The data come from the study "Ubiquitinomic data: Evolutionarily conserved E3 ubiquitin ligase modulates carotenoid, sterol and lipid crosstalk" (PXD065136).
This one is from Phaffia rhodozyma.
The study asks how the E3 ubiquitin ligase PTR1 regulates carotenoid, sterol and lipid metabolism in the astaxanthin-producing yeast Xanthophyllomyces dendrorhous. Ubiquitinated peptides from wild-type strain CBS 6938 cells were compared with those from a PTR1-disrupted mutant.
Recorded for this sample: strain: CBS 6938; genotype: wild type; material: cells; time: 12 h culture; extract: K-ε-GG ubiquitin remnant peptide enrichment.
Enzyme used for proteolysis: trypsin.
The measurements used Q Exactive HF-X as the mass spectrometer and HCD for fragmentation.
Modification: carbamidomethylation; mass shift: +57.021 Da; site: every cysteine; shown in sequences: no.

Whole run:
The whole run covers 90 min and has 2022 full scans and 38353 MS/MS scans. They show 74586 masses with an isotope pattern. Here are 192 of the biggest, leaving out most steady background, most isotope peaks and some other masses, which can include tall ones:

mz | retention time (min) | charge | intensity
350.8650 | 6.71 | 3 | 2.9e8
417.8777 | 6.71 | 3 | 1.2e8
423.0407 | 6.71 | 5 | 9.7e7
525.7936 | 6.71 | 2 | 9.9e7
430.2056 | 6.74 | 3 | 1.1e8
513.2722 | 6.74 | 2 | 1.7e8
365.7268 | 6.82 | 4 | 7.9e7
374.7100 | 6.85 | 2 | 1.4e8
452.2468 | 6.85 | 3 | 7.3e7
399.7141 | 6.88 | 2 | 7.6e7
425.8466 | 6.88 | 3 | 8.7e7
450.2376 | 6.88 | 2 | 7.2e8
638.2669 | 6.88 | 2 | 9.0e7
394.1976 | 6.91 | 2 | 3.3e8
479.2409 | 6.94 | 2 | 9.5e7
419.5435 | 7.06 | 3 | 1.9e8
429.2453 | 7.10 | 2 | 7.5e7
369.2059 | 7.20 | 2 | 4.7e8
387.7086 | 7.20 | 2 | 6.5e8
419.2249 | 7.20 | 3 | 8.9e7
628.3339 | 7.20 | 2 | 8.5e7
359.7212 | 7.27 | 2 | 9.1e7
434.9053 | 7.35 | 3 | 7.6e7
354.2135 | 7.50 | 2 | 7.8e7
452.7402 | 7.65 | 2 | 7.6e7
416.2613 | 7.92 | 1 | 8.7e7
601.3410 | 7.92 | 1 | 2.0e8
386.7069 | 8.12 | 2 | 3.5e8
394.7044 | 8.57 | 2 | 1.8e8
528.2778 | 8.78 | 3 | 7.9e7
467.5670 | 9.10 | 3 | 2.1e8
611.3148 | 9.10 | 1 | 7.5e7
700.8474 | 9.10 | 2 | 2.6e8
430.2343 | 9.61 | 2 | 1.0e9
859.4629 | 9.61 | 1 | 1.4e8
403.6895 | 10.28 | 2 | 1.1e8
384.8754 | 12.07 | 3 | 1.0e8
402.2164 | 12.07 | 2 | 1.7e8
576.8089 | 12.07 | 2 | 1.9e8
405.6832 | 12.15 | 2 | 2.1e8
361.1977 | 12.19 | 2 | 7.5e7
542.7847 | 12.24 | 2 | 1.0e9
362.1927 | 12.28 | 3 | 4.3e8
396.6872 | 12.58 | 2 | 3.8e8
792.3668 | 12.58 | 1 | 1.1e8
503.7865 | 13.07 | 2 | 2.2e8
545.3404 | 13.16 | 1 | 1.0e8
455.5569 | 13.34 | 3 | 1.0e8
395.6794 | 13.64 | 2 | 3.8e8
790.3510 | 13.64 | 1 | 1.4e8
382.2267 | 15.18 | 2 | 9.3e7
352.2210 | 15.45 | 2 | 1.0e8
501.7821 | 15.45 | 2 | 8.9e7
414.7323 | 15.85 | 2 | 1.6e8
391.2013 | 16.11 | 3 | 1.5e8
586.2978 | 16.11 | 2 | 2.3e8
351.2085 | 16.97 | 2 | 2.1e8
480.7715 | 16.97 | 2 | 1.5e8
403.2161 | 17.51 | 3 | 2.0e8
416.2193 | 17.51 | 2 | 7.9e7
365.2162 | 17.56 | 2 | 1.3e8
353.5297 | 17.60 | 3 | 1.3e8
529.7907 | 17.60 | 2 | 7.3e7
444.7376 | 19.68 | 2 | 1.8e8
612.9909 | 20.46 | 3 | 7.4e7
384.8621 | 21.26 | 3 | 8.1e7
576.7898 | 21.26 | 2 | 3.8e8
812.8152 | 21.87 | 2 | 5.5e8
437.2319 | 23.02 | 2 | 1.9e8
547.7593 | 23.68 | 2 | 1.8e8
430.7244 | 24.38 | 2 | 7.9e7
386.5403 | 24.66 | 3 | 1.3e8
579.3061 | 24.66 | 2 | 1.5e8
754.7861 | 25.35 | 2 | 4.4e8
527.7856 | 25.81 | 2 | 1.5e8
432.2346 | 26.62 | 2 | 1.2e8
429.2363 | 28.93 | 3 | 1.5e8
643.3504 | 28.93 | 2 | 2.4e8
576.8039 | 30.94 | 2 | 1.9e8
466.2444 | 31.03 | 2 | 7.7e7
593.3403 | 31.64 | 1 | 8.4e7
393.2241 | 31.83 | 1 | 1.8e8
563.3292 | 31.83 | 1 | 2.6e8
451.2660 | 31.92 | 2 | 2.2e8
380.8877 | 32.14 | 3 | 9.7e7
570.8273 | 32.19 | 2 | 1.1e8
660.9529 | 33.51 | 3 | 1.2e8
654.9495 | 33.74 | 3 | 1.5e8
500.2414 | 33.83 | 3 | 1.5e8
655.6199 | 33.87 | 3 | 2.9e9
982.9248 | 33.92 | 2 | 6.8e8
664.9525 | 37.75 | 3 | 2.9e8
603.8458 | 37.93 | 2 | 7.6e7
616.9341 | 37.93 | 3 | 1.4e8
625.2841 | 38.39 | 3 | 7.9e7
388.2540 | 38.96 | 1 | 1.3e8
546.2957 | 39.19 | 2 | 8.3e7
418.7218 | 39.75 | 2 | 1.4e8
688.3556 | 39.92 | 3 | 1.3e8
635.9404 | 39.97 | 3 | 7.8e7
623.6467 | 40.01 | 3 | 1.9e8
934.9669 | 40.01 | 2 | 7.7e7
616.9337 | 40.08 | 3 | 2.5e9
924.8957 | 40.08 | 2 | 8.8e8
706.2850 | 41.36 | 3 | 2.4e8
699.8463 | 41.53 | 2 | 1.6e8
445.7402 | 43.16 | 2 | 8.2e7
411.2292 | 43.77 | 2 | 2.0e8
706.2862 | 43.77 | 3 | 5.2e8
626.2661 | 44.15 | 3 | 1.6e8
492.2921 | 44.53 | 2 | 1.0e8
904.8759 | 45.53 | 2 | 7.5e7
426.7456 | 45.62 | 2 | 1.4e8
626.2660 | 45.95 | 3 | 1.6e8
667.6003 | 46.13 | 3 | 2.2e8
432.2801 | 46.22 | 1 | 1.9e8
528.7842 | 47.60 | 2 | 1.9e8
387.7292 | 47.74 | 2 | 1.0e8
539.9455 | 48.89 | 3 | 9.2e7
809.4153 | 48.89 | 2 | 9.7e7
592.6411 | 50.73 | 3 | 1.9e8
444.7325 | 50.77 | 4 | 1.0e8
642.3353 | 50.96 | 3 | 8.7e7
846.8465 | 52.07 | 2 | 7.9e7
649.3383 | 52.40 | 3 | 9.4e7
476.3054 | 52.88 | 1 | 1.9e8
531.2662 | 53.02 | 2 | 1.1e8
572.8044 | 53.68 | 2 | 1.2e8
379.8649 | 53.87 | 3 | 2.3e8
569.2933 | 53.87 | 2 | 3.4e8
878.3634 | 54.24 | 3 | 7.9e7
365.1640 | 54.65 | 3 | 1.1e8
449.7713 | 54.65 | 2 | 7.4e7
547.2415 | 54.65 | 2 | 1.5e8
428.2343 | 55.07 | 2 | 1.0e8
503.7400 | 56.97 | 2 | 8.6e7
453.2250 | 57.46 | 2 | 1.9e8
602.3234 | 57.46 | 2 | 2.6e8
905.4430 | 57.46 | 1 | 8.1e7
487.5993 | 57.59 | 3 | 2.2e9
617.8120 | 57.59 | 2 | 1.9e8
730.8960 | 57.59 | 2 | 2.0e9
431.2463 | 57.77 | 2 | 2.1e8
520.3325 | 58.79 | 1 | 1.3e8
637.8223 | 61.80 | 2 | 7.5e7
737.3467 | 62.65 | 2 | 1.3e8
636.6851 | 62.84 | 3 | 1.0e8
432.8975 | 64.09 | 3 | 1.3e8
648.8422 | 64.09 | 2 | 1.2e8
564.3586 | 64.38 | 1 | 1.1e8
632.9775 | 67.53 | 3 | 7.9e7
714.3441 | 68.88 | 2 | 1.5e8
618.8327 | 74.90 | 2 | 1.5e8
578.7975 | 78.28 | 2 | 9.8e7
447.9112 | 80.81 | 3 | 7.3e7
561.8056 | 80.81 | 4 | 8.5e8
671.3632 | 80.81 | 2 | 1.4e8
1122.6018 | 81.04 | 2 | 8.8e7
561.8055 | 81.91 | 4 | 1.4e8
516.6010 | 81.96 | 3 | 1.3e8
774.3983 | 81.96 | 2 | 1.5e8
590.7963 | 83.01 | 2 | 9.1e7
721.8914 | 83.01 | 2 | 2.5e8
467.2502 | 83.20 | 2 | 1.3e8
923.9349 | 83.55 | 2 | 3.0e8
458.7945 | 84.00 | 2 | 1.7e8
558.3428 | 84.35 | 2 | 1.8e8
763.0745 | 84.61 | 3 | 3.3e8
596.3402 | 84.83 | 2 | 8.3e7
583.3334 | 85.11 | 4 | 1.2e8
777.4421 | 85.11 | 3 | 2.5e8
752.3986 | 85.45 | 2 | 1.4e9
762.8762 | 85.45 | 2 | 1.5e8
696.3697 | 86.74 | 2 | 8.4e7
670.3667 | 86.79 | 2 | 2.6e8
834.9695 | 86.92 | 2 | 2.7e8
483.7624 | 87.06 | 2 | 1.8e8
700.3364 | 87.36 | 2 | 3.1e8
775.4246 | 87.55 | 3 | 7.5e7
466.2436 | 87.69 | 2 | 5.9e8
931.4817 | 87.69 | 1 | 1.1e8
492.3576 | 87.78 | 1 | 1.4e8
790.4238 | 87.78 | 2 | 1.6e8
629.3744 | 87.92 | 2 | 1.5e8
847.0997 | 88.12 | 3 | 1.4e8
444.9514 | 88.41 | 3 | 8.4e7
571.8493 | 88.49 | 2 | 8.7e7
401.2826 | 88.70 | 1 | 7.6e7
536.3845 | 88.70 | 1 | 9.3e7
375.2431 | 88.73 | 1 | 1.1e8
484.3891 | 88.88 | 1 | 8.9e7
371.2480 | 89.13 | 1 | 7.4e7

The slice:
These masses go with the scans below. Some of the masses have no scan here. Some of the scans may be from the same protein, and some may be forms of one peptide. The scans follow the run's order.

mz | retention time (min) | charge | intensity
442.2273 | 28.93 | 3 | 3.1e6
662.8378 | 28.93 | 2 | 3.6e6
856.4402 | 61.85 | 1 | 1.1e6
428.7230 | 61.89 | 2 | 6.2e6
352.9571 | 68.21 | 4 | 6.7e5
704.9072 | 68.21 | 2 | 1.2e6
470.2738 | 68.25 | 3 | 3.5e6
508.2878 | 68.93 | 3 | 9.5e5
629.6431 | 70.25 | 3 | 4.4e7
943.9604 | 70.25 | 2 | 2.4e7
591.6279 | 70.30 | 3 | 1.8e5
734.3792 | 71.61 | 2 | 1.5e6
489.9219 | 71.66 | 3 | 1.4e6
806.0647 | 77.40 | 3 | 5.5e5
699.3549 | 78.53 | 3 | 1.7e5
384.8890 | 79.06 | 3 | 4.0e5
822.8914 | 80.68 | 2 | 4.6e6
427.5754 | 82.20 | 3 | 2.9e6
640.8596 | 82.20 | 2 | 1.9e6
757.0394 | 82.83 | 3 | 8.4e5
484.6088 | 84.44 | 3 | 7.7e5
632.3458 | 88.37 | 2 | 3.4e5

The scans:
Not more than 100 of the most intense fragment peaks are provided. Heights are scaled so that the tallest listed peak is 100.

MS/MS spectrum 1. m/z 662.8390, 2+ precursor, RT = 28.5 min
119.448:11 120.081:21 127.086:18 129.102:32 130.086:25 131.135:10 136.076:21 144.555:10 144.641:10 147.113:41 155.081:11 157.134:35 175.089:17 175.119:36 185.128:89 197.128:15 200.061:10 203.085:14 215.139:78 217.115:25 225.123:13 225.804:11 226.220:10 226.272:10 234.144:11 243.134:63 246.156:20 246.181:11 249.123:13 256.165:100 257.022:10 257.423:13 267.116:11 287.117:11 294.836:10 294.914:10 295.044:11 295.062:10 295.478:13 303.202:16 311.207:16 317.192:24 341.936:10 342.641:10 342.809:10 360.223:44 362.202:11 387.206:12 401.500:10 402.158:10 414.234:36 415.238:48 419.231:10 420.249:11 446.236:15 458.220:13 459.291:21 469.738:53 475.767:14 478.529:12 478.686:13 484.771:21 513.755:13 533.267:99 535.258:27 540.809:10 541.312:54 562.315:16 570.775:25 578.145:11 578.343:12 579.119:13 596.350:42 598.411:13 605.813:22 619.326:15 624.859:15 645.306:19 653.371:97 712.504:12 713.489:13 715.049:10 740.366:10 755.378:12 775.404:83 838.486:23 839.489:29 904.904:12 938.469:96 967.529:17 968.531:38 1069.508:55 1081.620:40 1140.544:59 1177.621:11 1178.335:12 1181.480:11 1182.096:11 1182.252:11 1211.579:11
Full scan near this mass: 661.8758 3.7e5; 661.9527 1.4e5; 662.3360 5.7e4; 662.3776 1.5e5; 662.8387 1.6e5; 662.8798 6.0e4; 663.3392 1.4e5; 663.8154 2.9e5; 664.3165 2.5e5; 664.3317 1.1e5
Peak annotations:
136.076: imm. Y
157.134: a2
175.119: y1
185.128: b2
246.156: y2
256.165: b3
317.192: y3
387.206: b4
446.236: y4
469.738: y7^2+
533.267: y5
535.258: y8^2+
570.775: y9^2+
775.404: y6
938.469: y7
1069.508: y8
1140.544: y9
1211.579: y10
Peptide matches:
1) LAAMYK[GG]SEAAR - confident, 99%
Source protein: 40S ribosomal protein S24 (A0A0F7SHV2, Phaffia rhodozyma)

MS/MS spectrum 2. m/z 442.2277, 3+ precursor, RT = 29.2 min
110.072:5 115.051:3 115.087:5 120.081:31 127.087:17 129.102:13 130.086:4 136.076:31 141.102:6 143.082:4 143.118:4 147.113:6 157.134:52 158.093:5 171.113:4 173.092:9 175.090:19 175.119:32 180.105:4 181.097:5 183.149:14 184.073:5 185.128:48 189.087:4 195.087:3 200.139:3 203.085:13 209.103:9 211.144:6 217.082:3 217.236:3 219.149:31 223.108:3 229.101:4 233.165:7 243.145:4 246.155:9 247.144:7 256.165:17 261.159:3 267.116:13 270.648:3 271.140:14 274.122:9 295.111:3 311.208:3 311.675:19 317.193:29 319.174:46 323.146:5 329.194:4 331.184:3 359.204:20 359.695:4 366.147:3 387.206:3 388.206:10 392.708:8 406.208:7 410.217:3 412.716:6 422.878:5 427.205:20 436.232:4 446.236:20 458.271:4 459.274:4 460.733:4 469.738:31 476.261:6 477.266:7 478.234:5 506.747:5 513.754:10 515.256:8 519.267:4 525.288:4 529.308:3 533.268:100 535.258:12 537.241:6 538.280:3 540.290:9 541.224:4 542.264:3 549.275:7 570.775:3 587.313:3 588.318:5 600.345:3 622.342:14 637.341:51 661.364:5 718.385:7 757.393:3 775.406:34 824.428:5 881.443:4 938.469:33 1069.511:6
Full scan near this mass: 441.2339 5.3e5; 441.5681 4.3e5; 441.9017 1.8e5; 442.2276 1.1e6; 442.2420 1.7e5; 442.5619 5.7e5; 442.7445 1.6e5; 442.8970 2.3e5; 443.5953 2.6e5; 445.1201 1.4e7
The same neutral mass as scan 1, at another charge. The peaks in common include scan 1's y4, y5, y6, y7, y7^2+, y8, y8^2+ and y9^2+.
Peak annotations:
115.087: internal AA-CO
136.076: imm. Y
143.082: internal AA
157.134: a2
158.093: y1-NH3
175.090: internal AM-CO
175.119: y1
185.128: b2
189.087: internal SE-CO
203.085: internal AM
217.082: internal SE
246.155: y2
256.165: b3
267.116: internal MY-CO
274.122: internal AAM
295.111: internal MY
317.193: y3
366.147: internal AMY
387.206: b4
388.206: y6^2+
406.208: internal YK[GG]
446.236: y4
460.733: y7-H2O^2+
469.738: y7^2+
515.256: y5-H2O
533.268: y5
535.258: y8^2+
570.775: y9^2+
757.393: y6-H2O
775.406: y6
938.469: y7
1069.511: y8
Peptide matches:
1) LAAMYK[GG]SEAAR - confident, 99%
Source protein: 40S ribosomal protein S24 (A0A0F7SHV2, Phaffia rhodozyma)

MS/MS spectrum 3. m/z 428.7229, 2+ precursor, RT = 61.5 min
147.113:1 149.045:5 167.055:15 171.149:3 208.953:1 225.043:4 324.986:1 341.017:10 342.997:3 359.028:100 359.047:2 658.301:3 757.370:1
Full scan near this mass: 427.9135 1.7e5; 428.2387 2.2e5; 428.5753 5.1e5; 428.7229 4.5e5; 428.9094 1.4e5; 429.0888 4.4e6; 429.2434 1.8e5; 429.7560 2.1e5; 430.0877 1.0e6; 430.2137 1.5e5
Peak annotations:
147.113: y1
171.149: a2
658.301: y5
757.370: y6
Peptide matches:
1) VVCFGFK - probable, 90%
Source protein: 40S ribosomal protein S24 (A0A0F7SHV2, Phaffia rhodozyma)

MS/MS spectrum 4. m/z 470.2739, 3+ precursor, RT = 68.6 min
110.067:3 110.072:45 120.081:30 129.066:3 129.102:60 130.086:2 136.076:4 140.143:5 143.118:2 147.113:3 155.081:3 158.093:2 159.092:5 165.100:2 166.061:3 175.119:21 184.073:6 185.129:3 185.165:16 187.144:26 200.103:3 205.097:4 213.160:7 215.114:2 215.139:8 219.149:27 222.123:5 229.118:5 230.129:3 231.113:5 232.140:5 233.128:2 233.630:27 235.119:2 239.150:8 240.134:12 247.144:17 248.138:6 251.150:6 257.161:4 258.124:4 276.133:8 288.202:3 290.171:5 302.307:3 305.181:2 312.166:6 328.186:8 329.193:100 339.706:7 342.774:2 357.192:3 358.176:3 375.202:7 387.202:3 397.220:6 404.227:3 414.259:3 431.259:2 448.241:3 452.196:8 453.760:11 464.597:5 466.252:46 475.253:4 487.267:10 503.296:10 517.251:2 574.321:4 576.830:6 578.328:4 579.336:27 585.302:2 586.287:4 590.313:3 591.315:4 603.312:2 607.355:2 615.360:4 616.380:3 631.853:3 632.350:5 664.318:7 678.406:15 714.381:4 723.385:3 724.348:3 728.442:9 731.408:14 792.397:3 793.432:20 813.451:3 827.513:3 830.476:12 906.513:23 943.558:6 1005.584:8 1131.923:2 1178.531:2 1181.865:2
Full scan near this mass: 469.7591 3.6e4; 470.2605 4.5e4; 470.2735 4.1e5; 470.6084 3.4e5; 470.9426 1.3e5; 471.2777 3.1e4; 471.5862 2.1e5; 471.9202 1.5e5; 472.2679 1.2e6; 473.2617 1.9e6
Peak annotations:
110.072: imm. H
120.081: b2-H2O^2+
155.081: internal PG
158.093: y1-NH3
165.100: y3^2+
175.119: y1
185.165: internal VL-CO
213.160: internal VL
215.114: y2-NH3
219.149: internal FV-CO
229.118: internal LD
232.140: y2
233.630: y4^2+
235.119: internal HP
239.150: b2-H2O
240.134: b2-NH3
247.144: internal FV
248.138: internal QF-CO
251.150: internal LH
257.161: b2
276.133: internal QF
290.171: y5^2+
312.166: y3-NH3
328.186: internal VLD
329.193: y3
339.706: y6^2+
375.202: internal QFV
387.202: b3-NH3
397.220: y7^2+
404.227: b3
448.241: y4-H2O
453.760: y8^2+
464.597: parent-NH3^3+
466.252: y4
475.253: internal FVLD
503.296: b4
576.830: y10^2+
579.336: y5
616.380: b5
631.853: y11-H2O^2+
632.350: y11-NH3^2+
678.406: y6
714.381: b6-NH3
731.408: b6
793.432: y7
813.451: b7-NH3
830.476: b7
906.513: y8
943.558: b8
1005.584: y9
Peptide matches:
1) KQFVLDVLHPGR - confident, 99%
Source protein: 40S ribosomal protein S24 (A0A0F7SHV2, Phaffia rhodozyma)

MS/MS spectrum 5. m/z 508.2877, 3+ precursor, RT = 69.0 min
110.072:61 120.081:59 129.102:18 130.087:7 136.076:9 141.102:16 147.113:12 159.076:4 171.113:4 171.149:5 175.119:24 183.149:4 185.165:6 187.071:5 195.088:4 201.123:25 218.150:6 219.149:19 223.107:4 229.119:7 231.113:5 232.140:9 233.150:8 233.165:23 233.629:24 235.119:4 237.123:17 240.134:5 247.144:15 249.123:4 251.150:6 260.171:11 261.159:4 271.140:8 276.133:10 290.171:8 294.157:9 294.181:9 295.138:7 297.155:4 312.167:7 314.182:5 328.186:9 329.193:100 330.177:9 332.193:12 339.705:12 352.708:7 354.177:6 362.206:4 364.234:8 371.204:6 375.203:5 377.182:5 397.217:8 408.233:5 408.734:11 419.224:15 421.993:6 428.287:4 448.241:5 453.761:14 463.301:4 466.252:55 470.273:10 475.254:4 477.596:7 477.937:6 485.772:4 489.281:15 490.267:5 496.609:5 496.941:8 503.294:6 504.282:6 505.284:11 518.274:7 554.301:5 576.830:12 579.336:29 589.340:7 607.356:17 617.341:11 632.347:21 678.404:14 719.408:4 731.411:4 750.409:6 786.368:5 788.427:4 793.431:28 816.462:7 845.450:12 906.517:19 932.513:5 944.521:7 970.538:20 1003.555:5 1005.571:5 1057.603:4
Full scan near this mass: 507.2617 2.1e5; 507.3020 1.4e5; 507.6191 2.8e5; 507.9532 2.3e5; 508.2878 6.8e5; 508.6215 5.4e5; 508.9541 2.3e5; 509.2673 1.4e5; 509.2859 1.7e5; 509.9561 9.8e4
Against scan 4, this peptide measures about 114.04 Da heavier. Recurring here: that scan's y5^2+, y6, y6^2+, y7, y7^2+, y8, y8^2+ and y10^2+. Shifted by that mass: scan 4's b2 to 371.204, b3 to 518.274, b4 to 617.341, b6 to 845.450, b7 to 944.521.
Peak annotations:
110.072: imm. H
120.081: imm. F
175.119: y1
201.123: internal LD-CO
219.149: internal FV-CO
229.119: internal LD
232.140: y2
233.629: y4^2+
235.119: internal HP
247.144: internal FV
251.150: internal LH
276.133: internal QF
290.171: y5^2+
312.167: y3-NH3
328.186: internal VLD
329.193: y3
339.705: y6^2+
354.177: b2-NH3
371.204: b2
375.203: internal QFV
397.217: y7^2+
448.241: y4-H2O
453.761: y8^2+
466.252: y4
475.254: internal FVLD
503.294: y9^2+
518.274: b3
576.830: y10^2+
579.336: y5
617.341: b4
632.347: y11-NH3^2+
678.404: y6
793.431: y7
845.450: b6
906.517: y8
944.521: b7
1057.603: b8
Peptide matches:
1) K[GG]QFVLDVLHPGR - confident, 99%
Source protein: 40S ribosomal protein S24 (A0A0F7SHV2, Phaffia rhodozyma)

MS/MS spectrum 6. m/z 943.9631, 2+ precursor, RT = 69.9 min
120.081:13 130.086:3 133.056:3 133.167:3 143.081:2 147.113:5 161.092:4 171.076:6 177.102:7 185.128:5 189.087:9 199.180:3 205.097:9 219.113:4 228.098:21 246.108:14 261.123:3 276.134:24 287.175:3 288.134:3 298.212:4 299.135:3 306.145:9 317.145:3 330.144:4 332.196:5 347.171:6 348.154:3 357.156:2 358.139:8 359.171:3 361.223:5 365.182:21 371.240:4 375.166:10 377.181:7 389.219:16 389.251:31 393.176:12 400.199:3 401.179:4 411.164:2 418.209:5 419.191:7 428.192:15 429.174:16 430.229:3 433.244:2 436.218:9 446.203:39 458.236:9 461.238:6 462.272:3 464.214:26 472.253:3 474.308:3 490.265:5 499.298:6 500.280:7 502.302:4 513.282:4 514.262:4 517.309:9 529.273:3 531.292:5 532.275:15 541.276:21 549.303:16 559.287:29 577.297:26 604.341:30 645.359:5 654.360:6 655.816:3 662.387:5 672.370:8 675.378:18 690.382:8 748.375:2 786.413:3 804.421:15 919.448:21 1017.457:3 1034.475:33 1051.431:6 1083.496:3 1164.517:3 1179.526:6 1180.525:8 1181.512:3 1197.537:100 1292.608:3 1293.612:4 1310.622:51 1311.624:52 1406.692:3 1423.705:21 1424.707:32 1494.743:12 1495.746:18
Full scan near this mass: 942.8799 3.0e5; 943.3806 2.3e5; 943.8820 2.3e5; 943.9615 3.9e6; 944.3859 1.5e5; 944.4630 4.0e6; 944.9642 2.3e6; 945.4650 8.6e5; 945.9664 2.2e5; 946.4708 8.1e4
Peak annotations:
120.081: imm. F
130.086: y1-NH3
147.113: y1
161.092: a2
171.076: b2-H2O
177.102: internal GF-CO
185.128: internal AL
189.087: b2
205.097: internal GF
219.113: internal FA
228.098: b3-H2O
246.108: b3
276.134: internal GFA
288.134: internal TGF-H2O
298.212: internal ALI
306.145: internal TGF
332.196: internal FAL
365.182: a4
371.240: y2-H2O
375.166: b4-H2O
377.181: internal TGFA
389.219: internal GFAL
389.251: y2
393.176: b4
436.218: a5
446.203: b5-H2O
458.236: internal SQK[GG]
464.214: b5
499.298: y3-H2O
500.280: y3-NH3
517.309: y3
529.273: internal ASQK[GG]
549.303: a6
559.287: b6-H2O
577.297: b6
604.341: y4
655.816: y10^2+
662.387: a7
672.370: b7-H2O
675.378: y5
690.382: b7
786.413: y6-H2O
804.421: y6
919.448: y7
1034.475: y8
1083.496: b10
1179.526: y9-H2O
1180.525: y9-H2O isotope
1197.537: y9
1292.608: y10-H2O
1293.612: y10-H2O isotope
1310.622: y10
1311.624: y10 isotope
1423.705: y11
1424.707: y11 isotope
1494.743: y12
1495.746: y12 isotope
Peptide matches:
1) STGFALIYDDEASQK[GG]K - confident, 99%
Source protein: 40S ribosomal protein S24 (A0A0F7SHV2, Phaffia rhodozyma)

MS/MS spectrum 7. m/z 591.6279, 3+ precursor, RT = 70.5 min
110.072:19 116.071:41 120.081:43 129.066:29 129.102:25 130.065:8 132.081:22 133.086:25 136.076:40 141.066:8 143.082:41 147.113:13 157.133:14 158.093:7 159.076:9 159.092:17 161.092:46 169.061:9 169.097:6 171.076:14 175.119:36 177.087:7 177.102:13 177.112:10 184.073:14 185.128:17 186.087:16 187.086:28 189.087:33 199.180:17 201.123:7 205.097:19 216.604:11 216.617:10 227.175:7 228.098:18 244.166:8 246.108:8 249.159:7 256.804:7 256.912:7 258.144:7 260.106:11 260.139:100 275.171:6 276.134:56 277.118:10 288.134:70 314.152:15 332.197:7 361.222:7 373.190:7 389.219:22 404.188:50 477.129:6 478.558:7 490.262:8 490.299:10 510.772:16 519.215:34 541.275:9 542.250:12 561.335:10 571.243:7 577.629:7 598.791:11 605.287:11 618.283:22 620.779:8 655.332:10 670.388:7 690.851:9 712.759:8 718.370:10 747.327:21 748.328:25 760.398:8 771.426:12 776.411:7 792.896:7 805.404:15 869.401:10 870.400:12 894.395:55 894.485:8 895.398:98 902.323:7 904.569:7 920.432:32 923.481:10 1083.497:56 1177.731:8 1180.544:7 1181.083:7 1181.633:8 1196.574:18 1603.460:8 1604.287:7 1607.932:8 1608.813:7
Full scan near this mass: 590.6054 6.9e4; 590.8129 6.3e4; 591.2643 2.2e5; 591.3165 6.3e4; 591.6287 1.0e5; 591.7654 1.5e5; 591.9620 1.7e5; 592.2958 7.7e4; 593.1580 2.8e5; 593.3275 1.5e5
Compared with scan 6, the neutral mass is about 114.05 Da lighter. Shared peaks include scan 6's b2, b3, b10 and y1. Moved by the same mass: that scan's y4 to 490.299, y5 to 561.335, y7 to 805.404, y8 to 920.432, y10 to 1196.574.
Peak annotations:
120.081: imm. F
129.102: y1-H2O
136.076: imm. Y
147.113: y1
161.092: a2
171.076: b2-H2O
189.087: b2
228.098: b3-H2O
246.108: b3
276.134: internal GFA
332.197: internal FAL
389.219: internal GFAL
490.299: y4
542.250: y9^2+
561.335: y5
598.791: y10^2+
655.332: y11^2+
690.851: y12^2+
792.896: y14^2+
805.404: y7
920.432: y8
1083.497: b10
1196.574: y10
Peptide matches:
1) STGFALIYDDEASQKK - confident, 99%
Source protein: 40S ribosomal protein S24 (A0A0F7SHV2, Phaffia rhodozyma)

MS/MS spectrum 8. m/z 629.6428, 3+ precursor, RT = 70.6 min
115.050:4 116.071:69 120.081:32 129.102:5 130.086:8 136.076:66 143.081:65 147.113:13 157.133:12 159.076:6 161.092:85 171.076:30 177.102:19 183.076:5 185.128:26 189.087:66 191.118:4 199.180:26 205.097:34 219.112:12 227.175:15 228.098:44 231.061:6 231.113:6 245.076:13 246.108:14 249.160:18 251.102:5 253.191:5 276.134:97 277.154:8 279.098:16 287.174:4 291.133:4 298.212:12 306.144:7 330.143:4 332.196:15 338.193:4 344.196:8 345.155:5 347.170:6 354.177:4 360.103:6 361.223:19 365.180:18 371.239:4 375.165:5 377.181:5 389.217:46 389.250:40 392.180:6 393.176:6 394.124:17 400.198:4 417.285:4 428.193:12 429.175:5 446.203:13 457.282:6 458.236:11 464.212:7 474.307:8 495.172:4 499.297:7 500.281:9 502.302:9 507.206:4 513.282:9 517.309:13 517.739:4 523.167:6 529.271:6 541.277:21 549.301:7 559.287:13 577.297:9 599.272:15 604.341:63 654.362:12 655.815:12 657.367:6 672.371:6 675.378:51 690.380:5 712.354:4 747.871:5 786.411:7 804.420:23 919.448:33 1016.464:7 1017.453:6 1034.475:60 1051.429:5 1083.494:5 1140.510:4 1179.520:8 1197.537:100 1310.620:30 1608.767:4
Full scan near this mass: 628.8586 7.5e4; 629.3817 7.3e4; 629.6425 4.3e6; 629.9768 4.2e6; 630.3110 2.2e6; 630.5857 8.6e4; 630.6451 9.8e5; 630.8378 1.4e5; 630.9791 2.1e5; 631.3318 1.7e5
The same neutral mass as scan 6, at another charge. Recurring here: scan 6's y4, y5, y6, y7, y8, y9, y10 and y10^2+.
Peak annotations:
120.081: imm. F
129.102: y1-H2O
130.086: y1-NH3
136.076: imm. Y
147.113: y1
157.133: internal AL-CO
159.076: internal TG
161.092: a2
171.076: b2-H2O
177.102: internal GF-CO
185.128: internal AL
189.087: b2
191.118: internal FA-CO
199.180: internal LI-CO
205.097: internal GF
219.112: internal FA
227.175: internal LI
228.098: b3-H2O
231.061: internal DD
245.076: internal DE
246.108: b3
249.160: internal IY-CO
251.102: internal YD-CO
276.134: internal GFA
277.154: internal IY
279.098: internal YD
298.212: internal ALI
306.144: internal TGF
332.196: internal FAL
338.193: y5^2+
360.103: internal DDE
365.180: a4
371.239: y2-H2O
375.165: b4-H2O
377.181: internal TGFA
389.217: internal GFAL
389.250: y2
392.180: internal IYD
393.176: b4
394.124: internal YDD
446.203: b5-H2O
458.236: internal SQK[GG]
464.212: b5
499.297: y3-H2O
500.281: y3-NH3
507.206: internal IYDD
517.309: y3
517.739: y8^2+
523.167: internal YDDE
529.271: internal ASQK[GG]
549.301: a6
559.287: b6-H2O
577.297: b6
599.272: y9^2+
604.341: y4
655.815: y10^2+
657.367: y5-H2O
672.371: b7-H2O
675.378: y5
690.380: b7
712.354: y11^2+
747.871: y12^2+
786.411: y6-H2O
804.420: y6
919.448: y7
1016.464: y8-H2O
1017.453: y8-NH3
1034.475: y8
1083.494: b10
1179.520: y9-H2O
1197.537: y9
1310.620: y10
Peptide matches:
1) STGFALIYDDEASQK[GG]K - confident, 99%
Source protein: 40S ribosomal protein S24 (A0A0F7SHV2, Phaffia rhodozyma)

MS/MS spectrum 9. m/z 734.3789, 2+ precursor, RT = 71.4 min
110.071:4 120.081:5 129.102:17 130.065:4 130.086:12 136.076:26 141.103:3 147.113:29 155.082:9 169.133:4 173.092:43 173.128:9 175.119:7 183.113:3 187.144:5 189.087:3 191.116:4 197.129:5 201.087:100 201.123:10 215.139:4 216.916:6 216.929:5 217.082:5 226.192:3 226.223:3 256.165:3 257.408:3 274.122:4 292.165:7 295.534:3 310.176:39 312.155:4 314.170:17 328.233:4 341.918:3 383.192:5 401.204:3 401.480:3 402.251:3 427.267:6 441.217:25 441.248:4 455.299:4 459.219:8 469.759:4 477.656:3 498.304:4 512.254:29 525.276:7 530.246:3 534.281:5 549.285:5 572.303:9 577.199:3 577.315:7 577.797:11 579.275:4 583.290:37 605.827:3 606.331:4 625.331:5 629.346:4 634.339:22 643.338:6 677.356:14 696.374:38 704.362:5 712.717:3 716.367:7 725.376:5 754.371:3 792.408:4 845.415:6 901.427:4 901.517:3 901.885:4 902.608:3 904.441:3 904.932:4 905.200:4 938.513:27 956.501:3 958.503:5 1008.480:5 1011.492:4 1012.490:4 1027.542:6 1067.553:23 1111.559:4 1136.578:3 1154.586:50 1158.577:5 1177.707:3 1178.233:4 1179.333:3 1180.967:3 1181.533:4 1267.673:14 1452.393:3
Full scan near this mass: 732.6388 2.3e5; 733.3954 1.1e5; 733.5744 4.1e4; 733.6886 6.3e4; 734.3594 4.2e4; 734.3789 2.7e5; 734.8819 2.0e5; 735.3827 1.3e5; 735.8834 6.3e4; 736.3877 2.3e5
Peak annotations:
129.102: y1-H2O
130.086: y1-NH3
136.076: imm. Y
147.113: y1
173.092: a2
173.128: internal LS-CO
183.113: internal LS-H2O
189.087: internal SE-CO
201.087: b2
201.123: internal LS
217.082: internal SE
256.165: internal LAA
274.122: internal AAM
292.165: y2-H2O
310.176: y2
314.170: b3
383.192: b4-H2O
401.204: b4
427.267: internal K[GG]LA
441.217: y3
459.219: internal SEK[GG]
469.759: y7^2+
498.304: internal K[GG]LAA
512.254: y4
525.276: y8-H2O^2+
530.246: b5
534.281: y8^2+
572.303: internal LSEK[GG]
577.797: y9^2+
583.290: y5
625.331: y10-H2O^2+
634.339: y10^2+
696.374: y6
725.376: parent-H2O^2+
754.371: b6-H2O
938.513: y7
956.501: b8
1027.542: b9
1067.553: y8
1136.578: y9-H2O
1154.586: y9
1158.577: b10
1267.673: y10
Peptide matches:
1) AELSEK[GG]LAAMYK - confident, 99%
Source protein: 40S ribosomal protein S24 (A0A0F7SHV2, Phaffia rhodozyma)

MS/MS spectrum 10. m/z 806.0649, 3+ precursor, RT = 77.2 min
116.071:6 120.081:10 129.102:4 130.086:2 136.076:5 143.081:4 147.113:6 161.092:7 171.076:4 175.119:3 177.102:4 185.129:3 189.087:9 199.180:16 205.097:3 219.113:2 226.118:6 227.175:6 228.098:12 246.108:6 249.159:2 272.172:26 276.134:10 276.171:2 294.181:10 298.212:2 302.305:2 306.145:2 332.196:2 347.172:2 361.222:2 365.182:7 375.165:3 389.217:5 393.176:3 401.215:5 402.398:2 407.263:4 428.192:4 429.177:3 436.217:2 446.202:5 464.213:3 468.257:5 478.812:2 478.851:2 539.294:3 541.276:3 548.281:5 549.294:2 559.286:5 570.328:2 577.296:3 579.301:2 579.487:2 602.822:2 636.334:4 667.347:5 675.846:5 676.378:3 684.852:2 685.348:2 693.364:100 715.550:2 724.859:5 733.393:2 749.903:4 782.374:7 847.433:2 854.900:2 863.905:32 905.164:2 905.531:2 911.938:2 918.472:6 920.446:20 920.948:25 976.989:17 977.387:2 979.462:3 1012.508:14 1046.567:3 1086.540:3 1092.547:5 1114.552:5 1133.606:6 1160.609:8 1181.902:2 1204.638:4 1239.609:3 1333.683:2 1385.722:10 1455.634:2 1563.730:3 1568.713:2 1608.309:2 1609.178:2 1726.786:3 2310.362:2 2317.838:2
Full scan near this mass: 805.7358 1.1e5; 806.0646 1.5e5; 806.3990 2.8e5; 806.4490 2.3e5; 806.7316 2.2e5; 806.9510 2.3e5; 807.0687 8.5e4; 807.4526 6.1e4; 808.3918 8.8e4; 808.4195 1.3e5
Compared with scan 6, this peptide measures about 529.26 Da heavier. Recurring here: scan 6's b2, b3, b4, b5 and b6. Shifted by that mass: that scan's y1 to 676.378 (y5 here), y3 to 1046.567 (y7 here), y4 to 1133.606 (y8 here), y5 to 1204.638 (y9 here), y6 to 1333.683 (y10 here).
Peak annotations:
120.081: imm. F
136.076: imm. Y
161.092: a2
171.076: b2-H2O
175.119: y1
177.102: internal GF-CO
185.129: internal AL
189.087: b2
199.180: internal LI-CO
205.097: internal GF
219.113: internal FA
227.175: internal LI
228.098: b3-H2O
246.108: b3
272.172: y2
276.134: internal GFA
276.171: internal KF
298.212: internal ALI
306.145: internal TGF
332.196: internal FAL
365.182: a4
375.165: b4-H2O
389.217: internal GFAL
393.176: b4
401.215: y3
436.217: a5
446.202: b5-H2O
464.213: b5
548.281: y4
559.286: b6-H2O
577.296: b6
602.822: y9^2+
667.347: y10^2+
676.378: y5
724.859: y11^2+
782.374: y12^2+
854.900: y13-H2O^2+
863.905: y13^2+
911.938: y14-NH3^2+
920.446: y14^2+
920.948: y14^2+ isotope
976.989: y15^2+
1012.508: y16^2+
1046.567: y7
1114.552: y18^2+
1133.606: y8
1204.638: y9
1333.683: y10
1563.730: y12
Peptide matches:
1) STGFALIYDDEASQK[GG]KFEPR - probable, 95%
Source protein: 40S ribosomal protein S24 (A0A0F7SHV2, Phaffia rhodozyma)

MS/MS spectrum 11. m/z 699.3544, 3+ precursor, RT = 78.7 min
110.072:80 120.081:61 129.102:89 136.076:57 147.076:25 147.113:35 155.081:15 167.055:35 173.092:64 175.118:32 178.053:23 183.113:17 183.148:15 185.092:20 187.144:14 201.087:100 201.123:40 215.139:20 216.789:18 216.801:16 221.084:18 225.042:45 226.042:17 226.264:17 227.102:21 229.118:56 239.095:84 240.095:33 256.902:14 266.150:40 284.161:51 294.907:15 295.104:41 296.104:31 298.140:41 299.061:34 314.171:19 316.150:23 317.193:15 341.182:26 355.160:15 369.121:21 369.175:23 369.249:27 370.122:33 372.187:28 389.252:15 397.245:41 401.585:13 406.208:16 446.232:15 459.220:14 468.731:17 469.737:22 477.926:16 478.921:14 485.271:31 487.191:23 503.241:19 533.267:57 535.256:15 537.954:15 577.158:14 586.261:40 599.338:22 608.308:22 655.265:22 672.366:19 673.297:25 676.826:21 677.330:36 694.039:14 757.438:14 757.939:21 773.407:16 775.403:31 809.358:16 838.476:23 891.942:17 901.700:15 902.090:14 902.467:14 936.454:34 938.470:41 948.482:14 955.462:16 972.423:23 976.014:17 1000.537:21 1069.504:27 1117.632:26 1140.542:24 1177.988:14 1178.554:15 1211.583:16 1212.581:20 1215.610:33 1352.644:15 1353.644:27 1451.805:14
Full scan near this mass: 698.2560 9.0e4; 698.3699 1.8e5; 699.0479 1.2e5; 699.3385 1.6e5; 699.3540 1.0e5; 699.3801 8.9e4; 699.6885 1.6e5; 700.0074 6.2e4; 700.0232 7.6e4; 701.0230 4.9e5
Against scan 9, this peptide measures about 628.30 Da heavier. The peaks in common include scan 9's b2 and b3. Moved by the same mass: that scan's y1 to 775.403 (y6 here), y2 to 938.470 (y7 here), y3 to 1069.504 (y8 here), y4 to 1140.542 (y9 here), y5 to 1211.583 (y10 here).
Peak annotations:
136.076: imm. Y
173.092: a2
175.118: y1
201.087: b2
314.171: b3
317.193: y3
446.232: y4
459.220: internal SEK[GG]
469.737: y7^2+
485.271: internal EK[GG]L
533.267: y5
535.256: y8^2+
775.403: y6
891.942: y14^2+
938.470: y7
948.482: y15^2+
1069.504: y8
1140.542: y9
1211.583: y10
1212.581: y10 isotope
Peptide matches:
1) AELSEK[GG]LAAMYK[GG]SEAAR - likely, 80%
Source protein: 40S ribosomal protein S24 (A0A0F7SHV2, Phaffia rhodozyma), if the peptide is right

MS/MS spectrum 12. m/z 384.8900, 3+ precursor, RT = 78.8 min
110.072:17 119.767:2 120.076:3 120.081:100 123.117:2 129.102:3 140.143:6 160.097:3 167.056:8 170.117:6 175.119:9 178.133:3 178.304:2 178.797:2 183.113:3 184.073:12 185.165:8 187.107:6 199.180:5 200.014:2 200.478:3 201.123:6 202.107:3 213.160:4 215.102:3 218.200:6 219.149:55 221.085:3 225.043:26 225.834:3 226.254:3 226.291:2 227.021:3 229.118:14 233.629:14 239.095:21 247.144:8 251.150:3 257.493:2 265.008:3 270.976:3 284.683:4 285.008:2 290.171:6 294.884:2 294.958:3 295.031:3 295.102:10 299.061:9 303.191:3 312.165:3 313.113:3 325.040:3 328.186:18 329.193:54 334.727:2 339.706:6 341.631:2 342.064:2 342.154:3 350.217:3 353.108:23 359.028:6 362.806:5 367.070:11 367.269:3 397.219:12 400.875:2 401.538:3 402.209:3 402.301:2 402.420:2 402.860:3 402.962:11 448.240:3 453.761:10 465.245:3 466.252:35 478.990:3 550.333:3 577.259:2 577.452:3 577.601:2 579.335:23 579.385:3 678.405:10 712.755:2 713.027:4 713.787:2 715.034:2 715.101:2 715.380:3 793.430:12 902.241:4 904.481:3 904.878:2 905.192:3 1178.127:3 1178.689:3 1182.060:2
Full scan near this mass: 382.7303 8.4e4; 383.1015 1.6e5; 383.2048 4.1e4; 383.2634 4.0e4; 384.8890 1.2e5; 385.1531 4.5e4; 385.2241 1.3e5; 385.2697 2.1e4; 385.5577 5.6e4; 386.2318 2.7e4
Against scan 4, this peptide measures about 256.15 Da lighter. Shared peaks include scan 4's y4^2+, y5, y5^2+, y6, y6^2+, y7, y7^2+ and y8^2+. Moved by the same mass: that scan's b4 to 247.144 (b2 here).
Peak annotations:
110.072: imm. H
120.081: imm. F
175.119: y1
185.165: internal VL-CO
187.107: internal DV-CO
201.123: internal LD-CO
213.160: internal VL
215.102: internal DV
219.149: a2
229.118: internal LD
233.629: y4^2+
247.144: b2
251.150: internal LH
290.171: y5^2+
312.165: y3-NH3
328.186: internal VLD
329.193: y3
339.706: y6^2+
350.217: internal VLH
397.219: y7^2+
448.240: y4-H2O
453.761: y8^2+
465.245: internal DVLH
466.252: y4
579.335: y5
678.405: y6
793.430: y7
Peptide matches:
1) FVLDVLHPGR - confident, 99%
Source protein: 40S ribosomal protein S24 (A0A0F7SHV2, Phaffia rhodozyma)

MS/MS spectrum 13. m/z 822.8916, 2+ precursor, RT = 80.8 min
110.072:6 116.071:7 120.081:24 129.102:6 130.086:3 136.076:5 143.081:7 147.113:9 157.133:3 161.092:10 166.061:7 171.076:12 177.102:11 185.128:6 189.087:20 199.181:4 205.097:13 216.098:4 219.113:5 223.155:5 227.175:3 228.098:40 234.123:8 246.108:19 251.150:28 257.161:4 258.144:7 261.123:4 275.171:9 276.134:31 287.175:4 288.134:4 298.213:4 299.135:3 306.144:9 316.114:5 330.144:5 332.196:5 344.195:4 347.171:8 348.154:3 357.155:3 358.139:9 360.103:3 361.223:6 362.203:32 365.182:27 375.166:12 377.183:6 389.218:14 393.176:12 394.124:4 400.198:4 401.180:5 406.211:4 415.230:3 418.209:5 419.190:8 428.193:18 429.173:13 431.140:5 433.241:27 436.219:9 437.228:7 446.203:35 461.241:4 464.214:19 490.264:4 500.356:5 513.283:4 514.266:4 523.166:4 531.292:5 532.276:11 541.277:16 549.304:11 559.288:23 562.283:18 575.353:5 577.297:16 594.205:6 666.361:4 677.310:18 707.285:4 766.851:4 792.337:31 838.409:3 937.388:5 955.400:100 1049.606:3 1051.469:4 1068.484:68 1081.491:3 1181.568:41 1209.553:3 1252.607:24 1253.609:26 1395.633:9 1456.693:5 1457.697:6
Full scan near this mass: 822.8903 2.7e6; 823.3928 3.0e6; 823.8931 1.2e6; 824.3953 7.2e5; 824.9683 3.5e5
Compared with scan 7, this peptide measures about 128.09 Da lighter. Shared peaks include that scan's b2, b3 and y1. Moved by the same mass: that scan's y4 to 362.203 (y3 here), y5 to 433.241 (y4 here), y7 to 677.310 (y6 here), y8 to 792.337 (y7 here), y10 to 1068.484 (y9 here).
Peak annotations:
120.081: imm. F
129.102: y1-H2O
130.086: y1-NH3
136.076: imm. Y
147.113: y1
157.133: internal AL-CO
161.092: a2
171.076: b2-H2O
177.102: internal GF-CO
185.128: internal AL
189.087: b2
199.181: internal LI-CO
205.097: internal GF
216.098: internal SQ
219.113: internal FA
227.175: internal LI
228.098: b3-H2O
246.108: b3
257.161: y2-H2O
258.144: y2-NH3
275.171: y2
276.134: internal GFA
288.134: internal TGF-H2O
298.213: internal ALI
306.144: internal TGF
316.114: internal DEA
332.196: internal FAL
344.195: y3-H2O
360.103: internal DDE
362.203: y3
365.182: a4
375.166: b4-H2O
377.183: internal TGFA
389.218: internal GFAL
393.176: b4
394.124: internal YDD
415.230: y4-H2O
431.140: internal DDEA
433.241: y4
436.219: a5
446.203: b5-H2O
464.214: b5
523.166: internal YDDE
549.304: a6
559.288: b6-H2O
562.283: y5
577.297: b6
677.310: y6
792.337: y7
937.388: y8-H2O
955.400: y8
1068.484: y9
1181.568: y10
1252.607: y11
1253.609: y11 isotope
1456.693: y13
1457.697: y13 isotope
Peptide matches:
1) STGFALIYDDEASQK - confident, 99%
Source protein: 40S ribosomal protein S24 (A0A0F7SHV2, Phaffia rhodozyma)

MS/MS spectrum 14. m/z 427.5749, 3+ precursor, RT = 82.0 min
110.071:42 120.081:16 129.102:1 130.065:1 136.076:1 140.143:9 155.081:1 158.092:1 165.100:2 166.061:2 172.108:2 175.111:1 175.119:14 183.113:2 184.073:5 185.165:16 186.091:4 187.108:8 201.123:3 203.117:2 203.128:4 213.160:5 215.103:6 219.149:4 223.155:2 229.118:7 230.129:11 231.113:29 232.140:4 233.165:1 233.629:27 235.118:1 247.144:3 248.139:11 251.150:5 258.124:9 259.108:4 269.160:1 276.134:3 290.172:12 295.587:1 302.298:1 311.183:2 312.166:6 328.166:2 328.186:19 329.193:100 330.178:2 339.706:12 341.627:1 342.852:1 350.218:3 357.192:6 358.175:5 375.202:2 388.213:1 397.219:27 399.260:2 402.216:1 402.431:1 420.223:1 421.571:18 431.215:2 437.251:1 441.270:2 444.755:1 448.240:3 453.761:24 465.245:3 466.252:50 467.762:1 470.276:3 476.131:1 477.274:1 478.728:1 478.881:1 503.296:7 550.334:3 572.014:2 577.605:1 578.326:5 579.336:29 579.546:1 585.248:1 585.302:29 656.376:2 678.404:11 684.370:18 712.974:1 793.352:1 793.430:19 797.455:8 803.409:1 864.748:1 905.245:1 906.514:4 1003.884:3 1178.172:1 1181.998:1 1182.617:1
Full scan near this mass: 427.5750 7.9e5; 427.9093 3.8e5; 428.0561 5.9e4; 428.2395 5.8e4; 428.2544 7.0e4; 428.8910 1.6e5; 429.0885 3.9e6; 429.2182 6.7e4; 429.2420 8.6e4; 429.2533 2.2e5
Against scan 12, the neutral mass is about 128.05 Da heavier. The peaks in common include that scan's y4^2+, y5, y5^2+, y6, y6^2+, y7, y7^2+ and y8^2+. Moved by the same mass: scan 12's b2 to 375.202 (b3 here).
Peak annotations:
110.071: imm. H
120.081: imm. F
155.081: internal PG
158.092: y1-NH3
165.100: y3^2+
175.119: y1
185.165: internal VL-CO
187.108: internal DV-CO
201.123: internal LD-CO
213.160: internal VL
215.103: internal DV
219.149: internal FV-CO
223.155: internal LH-CO
229.118: internal LD
232.140: y2
233.629: y4^2+
235.118: internal HP
247.144: internal FV
248.139: a2
251.150: internal LH
258.124: b2-H2O
259.108: b2-NH3
276.134: b2
290.172: y5^2+
311.183: y3-H2O
312.166: y3-NH3
328.186: internal VLD
329.193: y3
339.706: y6^2+
350.218: internal VLH
357.192: b3-H2O
358.175: b3-NH3
375.202: b3
388.213: y7-H2O^2+
397.219: y7^2+
421.571: parent-H2O^3+
441.270: internal LDVL
444.755: y8-H2O^2+
448.240: y4-H2O
453.761: y8^2+
465.245: internal DVLH
466.252: y4
467.762: b8-H2O^2+
470.276: b4-H2O
503.296: y9^2+
579.336: y5
585.302: b5-H2O
678.404: y6
684.370: b6-H2O
793.430: y7
797.455: b7-H2O
906.514: y8
Peptide matches:
1) QFVLDVLHPGR - confident, 99%
Source protein: 40S ribosomal protein S24 (A0A0F7SHV2, Phaffia rhodozyma)

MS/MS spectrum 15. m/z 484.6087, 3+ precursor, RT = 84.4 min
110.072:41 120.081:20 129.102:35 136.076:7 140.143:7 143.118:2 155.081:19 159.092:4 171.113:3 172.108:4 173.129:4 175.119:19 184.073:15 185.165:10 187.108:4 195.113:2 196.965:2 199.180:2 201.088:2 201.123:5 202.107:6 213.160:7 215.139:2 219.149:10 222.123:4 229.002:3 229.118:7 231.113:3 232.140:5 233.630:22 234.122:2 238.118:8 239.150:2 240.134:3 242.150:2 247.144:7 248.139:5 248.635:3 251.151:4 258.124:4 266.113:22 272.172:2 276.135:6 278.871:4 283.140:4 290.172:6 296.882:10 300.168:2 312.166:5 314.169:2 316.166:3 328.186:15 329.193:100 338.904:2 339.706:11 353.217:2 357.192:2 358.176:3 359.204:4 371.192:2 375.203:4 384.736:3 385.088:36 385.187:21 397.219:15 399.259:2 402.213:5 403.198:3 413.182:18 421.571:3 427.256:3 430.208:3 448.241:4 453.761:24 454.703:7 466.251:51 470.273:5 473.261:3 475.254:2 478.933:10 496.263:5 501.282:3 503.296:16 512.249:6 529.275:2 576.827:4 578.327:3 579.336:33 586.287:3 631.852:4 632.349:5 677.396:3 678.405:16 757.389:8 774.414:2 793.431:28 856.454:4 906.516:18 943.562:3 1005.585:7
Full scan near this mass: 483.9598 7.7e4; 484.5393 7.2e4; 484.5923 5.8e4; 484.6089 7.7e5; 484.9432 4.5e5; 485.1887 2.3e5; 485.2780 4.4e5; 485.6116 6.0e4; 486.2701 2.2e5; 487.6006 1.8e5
Relative to scan 4, the neutral mass is about 43.00 Da heavier. Shared peaks include scan 4's y6, y6^2+, y7, y7^2+, y8, y8^2+, y9 and y10^2+. Moved by the same mass: scan 4's b2 to 300.168, b6 to 774.414.
Peak annotations:
110.072: imm. H
120.081: imm. F
155.081: internal PG
172.108: b1
175.119: y1
185.165: internal VL-CO
201.123: internal LD-CO
213.160: internal VL
219.149: internal FV-CO
229.118: internal LD
232.140: y2
233.630: y4^2+
247.144: internal FV
248.139: internal QF-CO
251.151: internal LH
272.172: a2
276.135: internal QF
283.140: b2-NH3
290.172: y5^2+
300.168: b2
312.166: y3-NH3
328.186: internal VLD
329.193: y3
339.706: y6^2+
375.203: internal QFV
397.219: y7^2+
427.256: internal VLDV
430.208: b3-NH3
448.241: y4-H2O
453.761: y8^2+
466.251: y4
475.254: internal FVLD
478.933: parent-NH3^3+
503.296: y9^2+
529.275: b4-NH3
576.827: y10^2+
579.336: y5
631.852: y11-H2O^2+
632.349: y11-NH3^2+
678.405: y6
757.389: b6-NH3
774.414: b6
793.431: y7
856.454: b7-NH3
906.516: y8
1005.585: y9
Peptide matches:
1) [Carbamyl]-KQFVLDVLHPGR - probable, 90%
Source protein: 40S ribosomal protein S24 (A0A0F7SHV2, Phaffia rhodozyma)

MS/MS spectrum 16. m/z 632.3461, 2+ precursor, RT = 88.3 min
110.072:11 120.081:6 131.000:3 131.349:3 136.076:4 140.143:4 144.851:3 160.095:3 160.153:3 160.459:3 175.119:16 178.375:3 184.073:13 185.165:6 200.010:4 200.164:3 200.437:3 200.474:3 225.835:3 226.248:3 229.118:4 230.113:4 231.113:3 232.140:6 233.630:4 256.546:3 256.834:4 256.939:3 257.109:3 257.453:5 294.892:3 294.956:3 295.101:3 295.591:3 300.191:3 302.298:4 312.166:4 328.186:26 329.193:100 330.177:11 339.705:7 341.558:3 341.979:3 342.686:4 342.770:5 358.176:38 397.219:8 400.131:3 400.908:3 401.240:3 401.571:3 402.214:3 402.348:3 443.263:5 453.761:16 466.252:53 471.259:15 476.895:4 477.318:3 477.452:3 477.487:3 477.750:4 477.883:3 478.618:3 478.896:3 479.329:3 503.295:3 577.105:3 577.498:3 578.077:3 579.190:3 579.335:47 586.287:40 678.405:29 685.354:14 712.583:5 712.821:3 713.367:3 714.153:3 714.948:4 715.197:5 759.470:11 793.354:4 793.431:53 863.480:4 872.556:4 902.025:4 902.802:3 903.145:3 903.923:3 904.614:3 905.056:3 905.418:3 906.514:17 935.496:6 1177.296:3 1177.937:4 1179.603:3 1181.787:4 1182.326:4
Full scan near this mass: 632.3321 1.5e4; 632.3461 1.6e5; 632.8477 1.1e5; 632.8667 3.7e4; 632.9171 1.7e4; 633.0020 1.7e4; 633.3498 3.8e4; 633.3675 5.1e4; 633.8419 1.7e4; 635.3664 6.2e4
Relative to scan 14, this peptide measures about 17.03 Da lighter. Recurring here: that scan's y5, y6, y6^2+, y7, y7^2+, y8, y8^2+ and y9^2+. Shifted by that mass: scan 14's b3 to 358.176.
Peak annotations:
110.072: imm. H
120.081: imm. F
175.119: y1
229.118: internal LD
231.113: a2
232.140: y2
312.166: y3-NH3
328.186: internal VLD
329.193: y3
330.177: a3
339.705: y6^2+
358.176: b3
397.219: y7^2+
443.263: a4
453.761: y8^2+
466.252: y4
471.259: b4
503.295: y9^2+
579.335: y5
586.287: b5
678.405: y6
685.354: b6
793.431: y7
906.514: y8
935.496: b8
Peptide matches:
1) [Gln->pyro-Glu]-QFVLDVLHPGR - confident, 99%
Source protein: 40S ribosomal protein S24 (A0A0F7SHV2, Phaffia rhodozyma)

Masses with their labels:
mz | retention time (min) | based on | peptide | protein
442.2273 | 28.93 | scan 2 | LAAMYK[GG]SEAAR | 40S ribosomal protein S24 (A0A0F7SHV2)
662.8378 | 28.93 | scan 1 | LAAMYK[GG]SEAAR | 40S ribosomal protein S24 (A0A0F7SHV2)
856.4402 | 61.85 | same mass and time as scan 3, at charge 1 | VVCFGFK | 40S ribosomal protein S24 (A0A0F7SHV2)
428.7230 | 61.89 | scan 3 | VVCFGFK | 40S ribosomal protein S24 (A0A0F7SHV2)
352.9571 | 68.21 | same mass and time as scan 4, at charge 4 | KQFVLDVLHPGR | 40S ribosomal protein S24 (A0A0F7SHV2)
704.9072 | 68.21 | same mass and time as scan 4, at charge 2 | KQFVLDVLHPGR | 40S ribosomal protein S24 (A0A0F7SHV2)
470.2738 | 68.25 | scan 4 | KQFVLDVLHPGR | 40S ribosomal protein S24 (A0A0F7SHV2)
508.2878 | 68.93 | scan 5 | K[GG]QFVLDVLHPGR | 40S ribosomal protein S24 (A0A0F7SHV2)
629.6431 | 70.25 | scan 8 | STGFALIYDDEASQK[GG]K | 40S ribosomal protein S24 (A0A0F7SHV2)
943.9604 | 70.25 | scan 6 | STGFALIYDDEASQK[GG]K | 40S ribosomal protein S24 (A0A0F7SHV2)
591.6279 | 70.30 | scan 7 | STGFALIYDDEASQKK | 40S ribosomal protein S24 (A0A0F7SHV2)
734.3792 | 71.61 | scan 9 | AELSEK[GG]LAAMYK | 40S ribosomal protein S24 (A0A0F7SHV2)
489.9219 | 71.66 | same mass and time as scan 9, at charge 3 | AELSEK[GG]LAAMYK | 40S ribosomal protein S24 (A0A0F7SHV2)
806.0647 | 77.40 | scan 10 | STGFALIYDDEASQK[GG]KFEPR | 40S ribosomal protein S24 (A0A0F7SHV2)
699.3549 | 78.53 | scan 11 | AELSEK[GG]LAAMYK[GG]SEAAR (uncertain) | 40S ribosomal protein S24 (A0A0F7SHV2), if the peptide is right
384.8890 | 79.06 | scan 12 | FVLDVLHPGR | 40S ribosomal protein S24 (A0A0F7SHV2)
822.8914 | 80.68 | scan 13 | STGFALIYDDEASQK | 40S ribosomal protein S24 (A0A0F7SHV2)
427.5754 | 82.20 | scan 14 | QFVLDVLHPGR | 40S ribosomal protein S24 (A0A0F7SHV2)
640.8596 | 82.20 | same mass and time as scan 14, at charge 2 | QFVLDVLHPGR | 40S ribosomal protein S24 (A0A0F7SHV2)
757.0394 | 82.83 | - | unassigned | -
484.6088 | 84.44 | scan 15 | [Carbamyl]-KQFVLDVLHPGR | 40S ribosomal protein S24 (A0A0F7SHV2)
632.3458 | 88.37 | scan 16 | [Gln->pyro-Glu]-QFVLDVLHPGR | 40S ribosomal protein S24 (A0A0F7SHV2)

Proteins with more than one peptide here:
- Scans 1, 2, 3, 4, 5, 6, 7, 8, 9, 10, 12, 13, 14, 15 and 16: 9 peptides of 40S ribosomal protein S24 (A0A0F7SHV2, Phaffia rhodozyma). These scans cover residues 30-41, 47-70 and 78-97 of its 142 residues. Scan 11 may belong here too.